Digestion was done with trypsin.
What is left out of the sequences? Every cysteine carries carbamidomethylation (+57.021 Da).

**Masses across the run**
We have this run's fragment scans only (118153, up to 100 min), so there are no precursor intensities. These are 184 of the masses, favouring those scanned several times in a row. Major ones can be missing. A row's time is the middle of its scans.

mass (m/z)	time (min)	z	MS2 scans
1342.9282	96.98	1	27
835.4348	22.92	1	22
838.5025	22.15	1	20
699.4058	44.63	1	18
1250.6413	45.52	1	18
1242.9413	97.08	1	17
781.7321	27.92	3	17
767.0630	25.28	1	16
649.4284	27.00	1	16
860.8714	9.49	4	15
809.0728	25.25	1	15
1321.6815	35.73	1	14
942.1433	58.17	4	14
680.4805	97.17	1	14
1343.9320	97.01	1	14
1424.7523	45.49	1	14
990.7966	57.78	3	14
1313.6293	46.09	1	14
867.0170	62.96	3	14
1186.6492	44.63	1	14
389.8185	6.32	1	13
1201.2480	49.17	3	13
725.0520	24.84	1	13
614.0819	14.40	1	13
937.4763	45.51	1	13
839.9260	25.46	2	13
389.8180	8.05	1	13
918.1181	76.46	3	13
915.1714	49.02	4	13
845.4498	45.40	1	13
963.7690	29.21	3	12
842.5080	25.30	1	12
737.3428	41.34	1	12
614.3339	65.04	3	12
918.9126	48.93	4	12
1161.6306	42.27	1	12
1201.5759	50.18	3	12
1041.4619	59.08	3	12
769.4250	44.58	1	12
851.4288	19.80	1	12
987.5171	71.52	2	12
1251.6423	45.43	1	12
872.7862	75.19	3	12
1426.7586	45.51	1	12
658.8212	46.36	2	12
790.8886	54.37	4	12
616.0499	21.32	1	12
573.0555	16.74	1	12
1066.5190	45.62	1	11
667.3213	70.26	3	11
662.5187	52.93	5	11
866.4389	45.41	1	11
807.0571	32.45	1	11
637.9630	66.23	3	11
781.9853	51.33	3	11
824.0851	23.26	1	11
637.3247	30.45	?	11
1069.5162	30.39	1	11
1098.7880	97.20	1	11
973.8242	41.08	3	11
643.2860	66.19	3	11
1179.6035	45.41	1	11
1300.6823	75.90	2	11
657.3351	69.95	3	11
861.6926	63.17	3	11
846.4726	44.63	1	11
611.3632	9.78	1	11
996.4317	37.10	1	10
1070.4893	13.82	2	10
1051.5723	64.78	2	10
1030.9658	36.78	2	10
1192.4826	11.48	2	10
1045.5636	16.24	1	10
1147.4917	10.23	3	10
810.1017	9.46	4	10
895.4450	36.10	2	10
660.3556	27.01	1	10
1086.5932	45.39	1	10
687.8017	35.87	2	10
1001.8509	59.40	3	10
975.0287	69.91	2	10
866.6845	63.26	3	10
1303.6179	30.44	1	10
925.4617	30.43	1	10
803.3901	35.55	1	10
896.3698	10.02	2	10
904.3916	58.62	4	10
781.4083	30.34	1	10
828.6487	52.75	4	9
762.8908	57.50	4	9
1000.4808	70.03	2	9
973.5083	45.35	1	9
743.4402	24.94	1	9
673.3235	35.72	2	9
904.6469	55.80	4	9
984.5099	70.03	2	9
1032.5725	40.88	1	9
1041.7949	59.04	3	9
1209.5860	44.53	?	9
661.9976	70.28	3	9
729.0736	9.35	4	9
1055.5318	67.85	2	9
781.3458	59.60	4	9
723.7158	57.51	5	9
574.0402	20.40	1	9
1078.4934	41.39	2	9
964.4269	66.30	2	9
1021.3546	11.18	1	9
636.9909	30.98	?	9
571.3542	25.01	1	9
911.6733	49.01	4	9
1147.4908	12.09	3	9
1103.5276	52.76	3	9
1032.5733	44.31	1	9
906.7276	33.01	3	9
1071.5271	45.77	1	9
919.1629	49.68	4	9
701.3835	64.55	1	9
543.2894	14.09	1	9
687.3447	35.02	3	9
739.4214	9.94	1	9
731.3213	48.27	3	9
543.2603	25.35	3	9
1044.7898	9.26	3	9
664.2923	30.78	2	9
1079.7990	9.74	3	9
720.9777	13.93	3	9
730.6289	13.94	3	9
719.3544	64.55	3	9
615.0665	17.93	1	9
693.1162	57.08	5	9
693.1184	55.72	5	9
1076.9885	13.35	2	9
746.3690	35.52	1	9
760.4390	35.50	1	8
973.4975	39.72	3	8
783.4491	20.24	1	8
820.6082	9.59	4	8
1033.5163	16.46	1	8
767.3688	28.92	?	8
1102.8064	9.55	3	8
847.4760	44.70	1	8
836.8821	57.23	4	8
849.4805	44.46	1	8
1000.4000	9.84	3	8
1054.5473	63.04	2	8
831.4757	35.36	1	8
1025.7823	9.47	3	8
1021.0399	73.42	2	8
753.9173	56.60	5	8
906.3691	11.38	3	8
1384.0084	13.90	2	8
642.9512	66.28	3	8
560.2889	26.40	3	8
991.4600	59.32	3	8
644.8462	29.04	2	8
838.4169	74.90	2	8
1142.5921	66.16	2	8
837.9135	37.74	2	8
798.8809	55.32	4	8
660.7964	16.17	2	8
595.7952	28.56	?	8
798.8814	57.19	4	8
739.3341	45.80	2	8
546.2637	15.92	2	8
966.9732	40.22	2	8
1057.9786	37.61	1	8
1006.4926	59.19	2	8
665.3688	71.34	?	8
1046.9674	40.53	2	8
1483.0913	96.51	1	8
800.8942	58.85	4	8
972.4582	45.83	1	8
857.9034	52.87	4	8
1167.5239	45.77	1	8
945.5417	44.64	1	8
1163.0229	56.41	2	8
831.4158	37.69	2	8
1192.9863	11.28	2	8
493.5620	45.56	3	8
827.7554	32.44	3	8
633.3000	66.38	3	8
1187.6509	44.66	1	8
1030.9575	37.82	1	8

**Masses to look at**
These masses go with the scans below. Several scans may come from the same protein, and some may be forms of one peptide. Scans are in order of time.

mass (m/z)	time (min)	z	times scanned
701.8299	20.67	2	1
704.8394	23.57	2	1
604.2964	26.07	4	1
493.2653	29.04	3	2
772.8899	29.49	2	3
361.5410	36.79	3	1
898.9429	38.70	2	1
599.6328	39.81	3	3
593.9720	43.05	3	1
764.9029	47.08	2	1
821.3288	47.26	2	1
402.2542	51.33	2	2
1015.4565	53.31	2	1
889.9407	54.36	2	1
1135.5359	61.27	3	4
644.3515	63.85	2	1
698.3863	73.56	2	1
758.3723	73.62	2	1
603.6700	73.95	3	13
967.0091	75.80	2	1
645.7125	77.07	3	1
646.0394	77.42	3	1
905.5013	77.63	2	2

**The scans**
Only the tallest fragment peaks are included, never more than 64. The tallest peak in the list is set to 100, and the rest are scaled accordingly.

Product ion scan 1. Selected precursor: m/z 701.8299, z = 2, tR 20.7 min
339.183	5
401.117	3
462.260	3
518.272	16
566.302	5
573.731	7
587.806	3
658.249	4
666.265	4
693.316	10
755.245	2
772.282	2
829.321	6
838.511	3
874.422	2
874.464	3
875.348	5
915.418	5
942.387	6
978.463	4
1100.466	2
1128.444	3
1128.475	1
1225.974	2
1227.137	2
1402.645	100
Best hit: (pyro)-QCEKENLGWQK
Conf.: high
Identified fragments:
- y4, 518.272
- y9++, 566.302
- b3, 401.117
- b5, 658.249
- b6, 772.282
- b8, 942.387
- b9, 1128.475
- prec-NH3++, 693.316
- prec, 1402.645

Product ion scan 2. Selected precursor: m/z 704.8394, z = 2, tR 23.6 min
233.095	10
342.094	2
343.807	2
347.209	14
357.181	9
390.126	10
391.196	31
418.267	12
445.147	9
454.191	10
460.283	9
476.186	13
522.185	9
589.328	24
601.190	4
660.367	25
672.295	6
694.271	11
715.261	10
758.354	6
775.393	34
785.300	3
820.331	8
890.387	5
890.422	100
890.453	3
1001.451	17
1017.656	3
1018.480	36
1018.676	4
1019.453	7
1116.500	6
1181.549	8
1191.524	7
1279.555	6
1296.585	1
Best hit: INYQDDAELATR
Conf.: high
Identified fragments:
- y3, 347.209
- y4, 460.283
- y5, 589.328
- y6, 660.367
- y7, 775.393
- y8, 890.422
- y9, 1018.480
- y10, 1181.549
- b3, 391.196
- y7-NH3, 758.354
- y9-NH3, 1001.451
- b10-NH3, 1116.500
- int(YQDD), 522.185

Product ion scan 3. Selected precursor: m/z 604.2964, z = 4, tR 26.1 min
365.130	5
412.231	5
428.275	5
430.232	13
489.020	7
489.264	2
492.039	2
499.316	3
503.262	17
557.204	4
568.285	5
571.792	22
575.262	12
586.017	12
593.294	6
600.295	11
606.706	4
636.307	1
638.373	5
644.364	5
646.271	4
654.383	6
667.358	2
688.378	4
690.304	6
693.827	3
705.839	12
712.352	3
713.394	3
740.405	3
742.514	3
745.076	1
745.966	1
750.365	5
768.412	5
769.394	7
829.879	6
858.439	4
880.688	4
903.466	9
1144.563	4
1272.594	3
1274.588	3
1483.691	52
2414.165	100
Best hit: DQRPLGTYPDEHFTEEAPRR
Conf.: high
Identified fragments:
- y3, 428.275
- y4, 499.316
- y7, 858.439
- y8++, 503.262
- y9++, 571.792
- y10++, 636.307
- y11++, 693.827
- y12, 1483.691
- b6, 667.358
- b7, 768.412
- b11, 1272.594
- a7, 740.405
- prec, 2414.165

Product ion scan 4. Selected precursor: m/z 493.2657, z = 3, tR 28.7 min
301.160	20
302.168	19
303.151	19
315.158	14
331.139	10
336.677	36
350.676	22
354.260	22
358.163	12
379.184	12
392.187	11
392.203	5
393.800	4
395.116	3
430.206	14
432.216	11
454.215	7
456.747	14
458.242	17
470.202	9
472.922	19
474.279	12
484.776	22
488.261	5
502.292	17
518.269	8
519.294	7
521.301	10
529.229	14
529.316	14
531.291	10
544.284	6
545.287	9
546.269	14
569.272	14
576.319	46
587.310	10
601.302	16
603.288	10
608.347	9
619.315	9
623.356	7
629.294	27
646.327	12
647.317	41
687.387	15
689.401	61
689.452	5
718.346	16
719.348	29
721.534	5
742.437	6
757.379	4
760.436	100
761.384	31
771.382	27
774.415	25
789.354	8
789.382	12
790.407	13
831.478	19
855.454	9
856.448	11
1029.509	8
Best hit: RSTSGGTAALGCLVK
Conf.: high
Identified fragments:
- y4, 519.294
- y5, 576.319
- y6, 689.401
- y7, 760.436
- y8, 831.478
- b4, 432.216
- b6, 546.269
- b7, 647.317
- b8, 718.346
- b9, 789.382
- b6-NH3, 529.229
- b7-H2O, 629.294
- b7-H2O++, 315.158
- b8-H2O++, 350.676
- b9-H2O, 771.382
- a6, 518.269
- a7, 619.315
- a9, 761.384

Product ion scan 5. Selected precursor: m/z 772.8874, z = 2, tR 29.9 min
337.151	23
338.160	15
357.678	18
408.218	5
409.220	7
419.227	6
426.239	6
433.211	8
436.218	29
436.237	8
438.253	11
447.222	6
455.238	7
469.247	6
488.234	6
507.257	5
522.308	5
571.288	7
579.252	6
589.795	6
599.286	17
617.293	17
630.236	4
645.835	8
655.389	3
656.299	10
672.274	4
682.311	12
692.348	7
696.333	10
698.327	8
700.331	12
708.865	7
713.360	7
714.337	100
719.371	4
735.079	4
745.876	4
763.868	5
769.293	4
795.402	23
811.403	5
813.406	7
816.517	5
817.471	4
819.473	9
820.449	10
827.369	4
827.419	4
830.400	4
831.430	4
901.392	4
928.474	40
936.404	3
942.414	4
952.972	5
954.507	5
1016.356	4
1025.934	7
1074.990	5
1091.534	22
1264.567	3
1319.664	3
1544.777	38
Best hit: EPQVYTLPPSREE
Conf.: high
Identified fragments:
- y3, 433.211
- y6, 714.337
- y6++, 357.678
- y7, 827.419
- y9, 1091.534
- b5, 617.293
- b7, 831.430
- b8, 928.474
- y6-H2O, 696.333
- b3-H2O, 337.151
- b4-H2O, 436.218
- b5-H2O, 599.286
- b6-H2O, 700.331
- b7-H2O, 813.406
- prec-H2O++, 763.868

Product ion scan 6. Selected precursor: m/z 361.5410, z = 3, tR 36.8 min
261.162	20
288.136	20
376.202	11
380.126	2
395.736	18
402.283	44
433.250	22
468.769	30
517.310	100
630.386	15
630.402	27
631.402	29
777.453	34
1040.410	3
Best hit: FASFIDKVR
Conf.: fairly high
Identified fragments:
- y3, 402.283
- y4, 517.310
- y5, 630.386
- y6, 777.453
- b3-H2O, 288.136
- int(FI), 261.162

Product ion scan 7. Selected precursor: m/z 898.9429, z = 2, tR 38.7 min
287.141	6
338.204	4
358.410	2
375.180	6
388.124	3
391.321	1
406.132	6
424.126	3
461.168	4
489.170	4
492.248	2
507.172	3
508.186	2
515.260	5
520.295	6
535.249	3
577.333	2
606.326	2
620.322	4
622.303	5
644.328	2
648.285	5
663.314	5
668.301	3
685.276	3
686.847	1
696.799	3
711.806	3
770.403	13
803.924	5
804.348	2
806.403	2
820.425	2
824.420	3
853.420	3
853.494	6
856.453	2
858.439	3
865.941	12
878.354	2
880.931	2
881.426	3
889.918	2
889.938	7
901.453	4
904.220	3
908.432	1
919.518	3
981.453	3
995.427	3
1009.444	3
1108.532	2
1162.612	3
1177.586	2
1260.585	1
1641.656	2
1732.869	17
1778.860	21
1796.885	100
Best hit: EEM(ox)TKNQ(deam)VSLTCLVK
Conf.: very low
Alternatives: EEM(ox)TKN(deam)QVSLTCLVK - very low
Identified fragments (top candidate):
- y8, 919.518
- y10, 1162.612
- b3, 406.132
- b4, 507.172
- b7, 878.354
- b3-H2O, 388.124
- b4-H2O, 489.170
- b11-H2O, 1260.585
- prec-H2O++, 889.938

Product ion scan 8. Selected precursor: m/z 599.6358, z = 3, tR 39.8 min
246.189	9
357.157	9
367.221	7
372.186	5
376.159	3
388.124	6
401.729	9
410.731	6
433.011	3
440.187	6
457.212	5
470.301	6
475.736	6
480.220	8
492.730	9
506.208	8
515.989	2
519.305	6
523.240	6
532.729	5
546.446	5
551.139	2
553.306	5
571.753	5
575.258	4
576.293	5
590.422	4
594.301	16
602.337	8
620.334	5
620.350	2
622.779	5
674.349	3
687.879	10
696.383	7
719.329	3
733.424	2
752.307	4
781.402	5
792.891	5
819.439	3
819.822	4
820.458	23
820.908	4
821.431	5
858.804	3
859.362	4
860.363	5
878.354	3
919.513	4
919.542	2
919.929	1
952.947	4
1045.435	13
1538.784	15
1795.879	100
Best hit: EEM(ox)TKN(deam)QVSLTCLVK
Conf.: medium
Alternatives: EEM(ox)TKNQ(deam)VSLTCLVK - very low
Identified fragments (top candidate):
- y4, 519.305
- y5, 620.350
- y6, 733.424
- y6++, 367.221
- y7, 820.458
- y7++, 410.731
- y8, 919.542
- y12++, 696.383
- y13, 1538.784
- b7, 878.354
- b9++, 532.729
- y5-H2O, 602.337
- y7-H2O++, 401.729
- y12-NH3++, 687.879
- b3-H2O, 388.124
- b8-H2O++, 480.220
- int(KN(deam)Q), 372.186

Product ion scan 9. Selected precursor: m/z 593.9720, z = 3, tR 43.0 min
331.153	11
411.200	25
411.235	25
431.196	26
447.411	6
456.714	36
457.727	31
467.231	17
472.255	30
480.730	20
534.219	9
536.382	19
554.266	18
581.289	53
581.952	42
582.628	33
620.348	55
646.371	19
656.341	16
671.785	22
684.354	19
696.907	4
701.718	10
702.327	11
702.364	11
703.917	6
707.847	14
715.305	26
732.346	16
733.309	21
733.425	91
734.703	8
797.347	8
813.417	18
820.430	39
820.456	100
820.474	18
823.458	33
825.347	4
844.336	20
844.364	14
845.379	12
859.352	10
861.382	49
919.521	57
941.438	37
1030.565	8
Best hit: EEMTKNQVSLTCLVK
Conf.: fairly high
Identified fragments:
- y5, 620.348
- y6, 733.425
- y7, 820.456
- y8, 919.521
- b6, 733.309
- b7, 861.382
- b7++, 431.196
- b8++, 480.730
- y9-NH3, 1030.565
- b6-H2O, 715.305
- b7-NH3, 844.364
- b12-H2O++, 702.327
- int(TKNQ), 472.255

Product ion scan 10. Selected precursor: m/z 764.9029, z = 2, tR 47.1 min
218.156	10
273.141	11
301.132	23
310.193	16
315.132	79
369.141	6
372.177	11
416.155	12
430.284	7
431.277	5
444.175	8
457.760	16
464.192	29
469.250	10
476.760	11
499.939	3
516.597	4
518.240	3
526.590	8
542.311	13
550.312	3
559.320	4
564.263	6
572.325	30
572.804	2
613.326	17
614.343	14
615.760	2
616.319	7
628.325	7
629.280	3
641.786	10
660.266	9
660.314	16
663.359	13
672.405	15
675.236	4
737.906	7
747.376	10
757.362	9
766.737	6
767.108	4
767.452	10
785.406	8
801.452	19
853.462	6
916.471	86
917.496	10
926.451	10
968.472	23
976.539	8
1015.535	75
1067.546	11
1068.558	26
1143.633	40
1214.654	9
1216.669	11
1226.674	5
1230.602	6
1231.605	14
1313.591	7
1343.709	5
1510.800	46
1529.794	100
Best hit: DAQAKVDELEAALR
Conf.: high
Identified fragments:
- y4, 430.284
- y5, 559.320
- y6, 672.405
- y7, 801.452
- y8, 916.471
- y9, 1015.535
- y10, 1143.633
- y10++, 572.325
- y11, 1214.654
- b3, 315.132
- b6, 613.326
- y12-NH3++, 663.359
- b4-NH3, 369.141
- int(ELE), 372.177

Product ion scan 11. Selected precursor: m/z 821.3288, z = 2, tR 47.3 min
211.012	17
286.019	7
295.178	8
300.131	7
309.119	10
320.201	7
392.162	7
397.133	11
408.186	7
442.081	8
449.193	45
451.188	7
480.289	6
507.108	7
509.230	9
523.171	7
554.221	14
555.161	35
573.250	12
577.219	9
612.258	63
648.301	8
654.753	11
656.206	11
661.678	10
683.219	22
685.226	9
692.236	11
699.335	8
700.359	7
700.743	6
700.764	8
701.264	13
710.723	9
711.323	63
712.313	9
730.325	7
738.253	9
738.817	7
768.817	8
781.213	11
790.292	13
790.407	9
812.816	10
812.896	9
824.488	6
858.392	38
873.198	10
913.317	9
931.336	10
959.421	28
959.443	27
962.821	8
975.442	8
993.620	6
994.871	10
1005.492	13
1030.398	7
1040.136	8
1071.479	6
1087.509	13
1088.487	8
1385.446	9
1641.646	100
Best hit: no confident match

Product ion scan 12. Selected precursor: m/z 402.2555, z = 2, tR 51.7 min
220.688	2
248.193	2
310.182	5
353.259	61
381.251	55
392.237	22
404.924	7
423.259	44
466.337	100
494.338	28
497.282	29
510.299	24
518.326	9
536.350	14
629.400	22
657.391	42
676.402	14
Best hit: APVIIYK
Conf.: fairly high
Identified fragments:
- y2, 310.182
- y3, 423.259
- y4, 536.350
- b4, 381.251
- b5, 494.338
- b6, 657.391
- a4, 353.259

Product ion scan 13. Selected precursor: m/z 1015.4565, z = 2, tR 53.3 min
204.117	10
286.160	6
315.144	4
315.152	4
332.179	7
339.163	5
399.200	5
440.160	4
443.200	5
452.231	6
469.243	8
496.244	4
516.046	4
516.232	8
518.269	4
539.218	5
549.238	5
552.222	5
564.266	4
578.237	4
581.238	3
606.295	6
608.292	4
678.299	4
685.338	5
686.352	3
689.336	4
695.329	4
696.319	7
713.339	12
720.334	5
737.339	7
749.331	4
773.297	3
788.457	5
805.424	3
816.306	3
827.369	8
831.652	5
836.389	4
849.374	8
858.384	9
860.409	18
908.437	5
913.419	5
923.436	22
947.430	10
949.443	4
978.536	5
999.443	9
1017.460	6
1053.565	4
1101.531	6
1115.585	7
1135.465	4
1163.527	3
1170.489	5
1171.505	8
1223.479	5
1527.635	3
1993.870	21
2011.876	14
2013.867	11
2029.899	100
Best hit: WQQGNVFSCSVMHEALH
Conf.: high
Identified fragments:
- y4, 469.243
- y5, 606.295
- y6, 737.339
- y8, 923.436
- y10, 1170.489
- y15++, 858.384
- b2, 315.144
- b3, 443.200
- b6, 713.339
- b7, 860.409
- b8, 947.430
- y15-H2O++, 849.374
- y16-H2O++, 913.419
- b6-H2O, 695.329
- b6-NH3, 696.319
- a6, 685.338
- prec, 2029.899
- int(QGNV), 399.200

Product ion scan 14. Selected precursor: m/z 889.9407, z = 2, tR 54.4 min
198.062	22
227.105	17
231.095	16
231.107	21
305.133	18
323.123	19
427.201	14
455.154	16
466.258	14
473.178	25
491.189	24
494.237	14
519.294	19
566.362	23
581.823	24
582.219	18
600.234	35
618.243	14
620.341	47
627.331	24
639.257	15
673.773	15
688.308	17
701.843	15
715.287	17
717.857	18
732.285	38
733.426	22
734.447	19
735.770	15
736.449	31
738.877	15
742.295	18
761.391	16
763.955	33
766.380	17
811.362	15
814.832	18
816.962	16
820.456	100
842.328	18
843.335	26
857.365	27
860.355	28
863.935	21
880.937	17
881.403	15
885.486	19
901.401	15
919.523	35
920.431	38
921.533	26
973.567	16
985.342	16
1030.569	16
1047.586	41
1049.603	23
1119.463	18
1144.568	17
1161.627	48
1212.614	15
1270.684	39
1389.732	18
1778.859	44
Best hit: unknown

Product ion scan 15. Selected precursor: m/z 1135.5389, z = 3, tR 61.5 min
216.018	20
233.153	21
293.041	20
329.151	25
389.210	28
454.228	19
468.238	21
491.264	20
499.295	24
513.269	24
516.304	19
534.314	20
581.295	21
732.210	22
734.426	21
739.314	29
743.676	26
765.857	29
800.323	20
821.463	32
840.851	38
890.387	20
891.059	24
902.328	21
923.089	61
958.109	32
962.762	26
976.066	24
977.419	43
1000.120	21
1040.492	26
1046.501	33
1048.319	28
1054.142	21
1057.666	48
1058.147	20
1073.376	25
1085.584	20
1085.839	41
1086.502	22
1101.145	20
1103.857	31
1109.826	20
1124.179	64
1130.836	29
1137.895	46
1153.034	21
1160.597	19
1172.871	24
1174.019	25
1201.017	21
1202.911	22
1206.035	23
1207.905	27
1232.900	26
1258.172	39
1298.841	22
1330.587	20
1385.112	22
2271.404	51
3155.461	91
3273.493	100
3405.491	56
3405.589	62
Best hit: VDNALQSGNSQESVTEQDSKDSTYSLSSTLTL
Conf.: fairly high
Identified fragments:
- y2, 233.153
- y5, 534.314
- y7, 734.426
- y8, 821.463
- y10, 1085.584
- b3, 329.151
- b5, 513.269
- b13, 1330.587
- b31, 3273.493
- y5-H2O, 516.304
- b30-NH3, 3155.461

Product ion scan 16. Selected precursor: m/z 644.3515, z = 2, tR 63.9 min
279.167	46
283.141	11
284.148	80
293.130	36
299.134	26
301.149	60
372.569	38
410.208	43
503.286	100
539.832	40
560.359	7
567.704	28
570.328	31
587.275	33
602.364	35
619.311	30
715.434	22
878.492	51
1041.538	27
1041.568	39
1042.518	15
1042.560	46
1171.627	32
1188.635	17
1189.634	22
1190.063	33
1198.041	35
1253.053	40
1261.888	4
Best hit: VFYYLVQDLK
Conf.: fairly high
Identified fragments:
- y4, 503.286
- y6, 715.434
- y7, 878.492
- y8, 1041.568
- y9, 1188.635
- b3, 410.208
- y9 isotope, 1189.634

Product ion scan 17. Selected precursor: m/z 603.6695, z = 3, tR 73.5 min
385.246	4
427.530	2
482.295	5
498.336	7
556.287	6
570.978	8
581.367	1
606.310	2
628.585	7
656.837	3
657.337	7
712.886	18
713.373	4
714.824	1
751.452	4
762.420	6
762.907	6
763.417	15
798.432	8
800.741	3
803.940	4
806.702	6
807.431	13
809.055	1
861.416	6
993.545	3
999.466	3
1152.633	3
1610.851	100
Best hit: VVSVLTVLHQDWLN(deam)GK
Conf.: medium
Alternatives: VVSVLTVLHQ(deam)DWLNGK - very low
Identified fragments (top candidate):
- y7, 861.416
- y9++, 556.287
- y12++, 712.886
- y13++, 762.420
- y14, 1610.851
- b4, 385.246
- b5, 498.336
- b6-H2O, 581.367

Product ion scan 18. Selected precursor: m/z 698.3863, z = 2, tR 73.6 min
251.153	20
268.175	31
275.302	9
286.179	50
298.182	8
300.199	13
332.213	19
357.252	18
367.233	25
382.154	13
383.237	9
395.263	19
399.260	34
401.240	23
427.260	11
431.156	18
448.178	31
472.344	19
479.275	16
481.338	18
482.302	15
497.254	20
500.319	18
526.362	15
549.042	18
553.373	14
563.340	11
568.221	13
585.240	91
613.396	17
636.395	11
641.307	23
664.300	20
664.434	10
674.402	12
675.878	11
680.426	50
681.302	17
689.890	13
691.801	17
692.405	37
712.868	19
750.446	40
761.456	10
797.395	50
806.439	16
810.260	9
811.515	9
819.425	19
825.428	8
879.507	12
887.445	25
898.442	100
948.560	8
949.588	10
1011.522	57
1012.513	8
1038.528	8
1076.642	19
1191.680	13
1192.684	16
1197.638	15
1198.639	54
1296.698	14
Best hit: VVSVLTVLHQDW
Conf.: high
Identified fragments:
- y3, 448.178
- y4, 585.240
- y6, 797.395
- y7, 898.442
- y8, 1011.522
- y10, 1197.638
- y11, 1296.698
- b3, 286.179
- b8, 811.515
- b10, 1076.642
- b11, 1191.680
- y3-NH3, 431.156
- y4-NH3, 568.221
- y5-NH3, 681.302
- y8-H2O++, 497.254
- b4-H2O, 367.233
- b7-H2O, 680.426
- int(VSVL), 399.260
- int(SVLT), 401.240
- b11 isotope, 1192.684

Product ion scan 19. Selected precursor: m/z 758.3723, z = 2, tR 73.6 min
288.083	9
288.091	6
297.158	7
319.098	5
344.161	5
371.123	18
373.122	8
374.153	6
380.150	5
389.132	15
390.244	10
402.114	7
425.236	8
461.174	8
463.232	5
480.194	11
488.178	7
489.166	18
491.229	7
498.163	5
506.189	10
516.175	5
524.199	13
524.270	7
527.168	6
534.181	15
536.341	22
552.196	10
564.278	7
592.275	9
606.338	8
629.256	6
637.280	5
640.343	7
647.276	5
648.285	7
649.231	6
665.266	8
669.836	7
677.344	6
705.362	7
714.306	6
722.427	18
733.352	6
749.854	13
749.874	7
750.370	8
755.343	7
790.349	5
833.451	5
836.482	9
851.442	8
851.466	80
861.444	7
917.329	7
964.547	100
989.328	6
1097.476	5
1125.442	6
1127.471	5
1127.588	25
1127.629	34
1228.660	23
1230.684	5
Best hit: no peptide assigned

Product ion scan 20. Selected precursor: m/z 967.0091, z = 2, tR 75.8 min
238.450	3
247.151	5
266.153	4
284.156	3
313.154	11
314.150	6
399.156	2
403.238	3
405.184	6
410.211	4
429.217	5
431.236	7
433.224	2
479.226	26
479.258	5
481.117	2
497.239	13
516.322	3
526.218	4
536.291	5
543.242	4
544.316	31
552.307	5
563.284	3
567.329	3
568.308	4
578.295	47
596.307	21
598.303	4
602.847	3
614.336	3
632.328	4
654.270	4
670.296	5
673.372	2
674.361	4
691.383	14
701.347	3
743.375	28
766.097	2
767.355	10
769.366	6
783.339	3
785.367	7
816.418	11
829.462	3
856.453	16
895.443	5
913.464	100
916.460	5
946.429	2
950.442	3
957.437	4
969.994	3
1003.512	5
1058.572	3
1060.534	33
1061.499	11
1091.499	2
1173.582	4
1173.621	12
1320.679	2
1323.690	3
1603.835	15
Best hit: unassigned

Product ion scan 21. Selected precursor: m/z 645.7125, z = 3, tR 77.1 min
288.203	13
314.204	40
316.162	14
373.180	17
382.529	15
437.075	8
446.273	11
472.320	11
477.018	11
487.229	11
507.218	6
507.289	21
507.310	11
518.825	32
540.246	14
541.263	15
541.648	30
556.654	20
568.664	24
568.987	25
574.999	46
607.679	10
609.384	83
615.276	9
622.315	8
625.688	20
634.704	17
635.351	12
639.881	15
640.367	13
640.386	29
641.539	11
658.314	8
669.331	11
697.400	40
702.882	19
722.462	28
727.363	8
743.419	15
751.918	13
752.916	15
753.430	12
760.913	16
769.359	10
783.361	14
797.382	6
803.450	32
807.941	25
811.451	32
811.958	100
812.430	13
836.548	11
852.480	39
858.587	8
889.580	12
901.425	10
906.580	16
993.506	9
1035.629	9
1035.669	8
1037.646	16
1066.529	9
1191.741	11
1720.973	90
Best hit: TLVTQNSGVEALIHAILR
Conf.: high
Identified fragments:
- y2, 288.203
- y4, 472.320
- y5, 609.384
- y6, 722.462
- y8, 906.580
- y9, 1035.629
- y11, 1191.741
- y12++, 639.881
- y15++, 811.451
- y16, 1720.973
- b3, 314.204
- y14-H2O++, 751.918
- y16-NH3++, 852.480
- b7-NH3, 727.363

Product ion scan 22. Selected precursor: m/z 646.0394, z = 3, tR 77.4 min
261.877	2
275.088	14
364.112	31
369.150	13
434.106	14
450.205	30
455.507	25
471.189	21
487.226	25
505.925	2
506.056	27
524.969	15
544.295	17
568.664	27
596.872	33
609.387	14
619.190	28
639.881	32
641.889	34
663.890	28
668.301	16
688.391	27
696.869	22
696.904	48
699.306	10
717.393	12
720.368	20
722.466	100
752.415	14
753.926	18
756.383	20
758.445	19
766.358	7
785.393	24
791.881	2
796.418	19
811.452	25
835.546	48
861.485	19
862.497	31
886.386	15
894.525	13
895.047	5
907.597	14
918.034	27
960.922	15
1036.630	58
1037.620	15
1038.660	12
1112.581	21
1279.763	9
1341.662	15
Best hit: TLVTQNSGVEALIHAILR at M+1
Conf.: medium
Alternatives: TLVTQ(deam)NSGVEALIHAILR - very low
Identified fragments (top candidate):
- y5, 609.387
- y6, 722.466
- y7, 835.546
- y12++, 639.881
- y13++, 696.904
- y15++, 811.452
- y13-NH3++, 688.391
- y14-NH3++, 752.415

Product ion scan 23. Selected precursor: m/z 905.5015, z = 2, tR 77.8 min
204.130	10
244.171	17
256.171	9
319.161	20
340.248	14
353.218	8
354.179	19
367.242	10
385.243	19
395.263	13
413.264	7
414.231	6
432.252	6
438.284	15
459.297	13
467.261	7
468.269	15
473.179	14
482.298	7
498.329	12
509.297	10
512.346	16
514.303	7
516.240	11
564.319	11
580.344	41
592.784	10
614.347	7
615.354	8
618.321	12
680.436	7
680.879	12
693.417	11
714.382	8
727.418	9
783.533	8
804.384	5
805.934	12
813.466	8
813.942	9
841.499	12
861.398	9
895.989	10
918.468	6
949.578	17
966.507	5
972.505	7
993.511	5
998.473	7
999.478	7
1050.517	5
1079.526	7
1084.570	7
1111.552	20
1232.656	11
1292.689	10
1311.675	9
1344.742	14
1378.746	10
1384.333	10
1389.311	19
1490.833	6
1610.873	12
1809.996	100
Best hit: VVSVLTVLHQDWLN(deam)GK at M+1
Conf.: low
Identified fragments:
- y3, 319.161
- y4, 432.252
- y5, 618.321
- y7, 861.398
- y8, 998.473
- y9, 1111.552
- y11, 1311.675
- y14, 1610.873
- y14++, 805.934
- b4, 385.243
- b5, 498.329
- b13, 1490.833
- b7-H2O, 680.436
- b12-NH3++, 680.879
- prec-H2O++, 895.989
- y8 isotope, 999.478

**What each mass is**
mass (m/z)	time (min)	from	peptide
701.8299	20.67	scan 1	(pyro)-QCEKENLGWQK
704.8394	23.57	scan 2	INYQDDAELATR
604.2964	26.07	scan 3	DQRPLGTYPDEHFTEEAPRR
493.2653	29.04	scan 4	RSTSGGTAALGCLVK
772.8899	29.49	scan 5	EPQVYTLPPSREE
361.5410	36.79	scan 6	FASFIDKVR
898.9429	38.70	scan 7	EEM(ox)TKNQ(deam)VSLTCLVK (only a guess)
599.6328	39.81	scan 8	EEM(ox)TKN(deam)QVSLTCLVK (site uncertain)
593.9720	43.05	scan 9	EEMTKNQVSLTCLVK
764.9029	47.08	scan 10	DAQAKVDELEAALR
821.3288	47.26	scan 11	unassigned
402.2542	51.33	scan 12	APVIIYK
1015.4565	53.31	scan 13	WQQGNVFSCSVMHEALH
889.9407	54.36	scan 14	unassigned
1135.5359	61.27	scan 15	VDNALQSGNSQESVTEQDSKDSTYSLSSTLTL
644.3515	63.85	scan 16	VFYYLVQDLK
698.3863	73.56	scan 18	VVSVLTVLHQDW
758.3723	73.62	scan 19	unassigned
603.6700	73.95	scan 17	VVSVLTVLHQDWLN(deam)GK (site uncertain)
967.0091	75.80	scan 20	unassigned
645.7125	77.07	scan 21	TLVTQNSGVEALIHAILR
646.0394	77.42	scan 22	TLVTQNSGVEALIHAILR at M+1 (uncertain)
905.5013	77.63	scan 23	VVSVLTVLHQDWLN(deam)GK at M+1 (only a guess)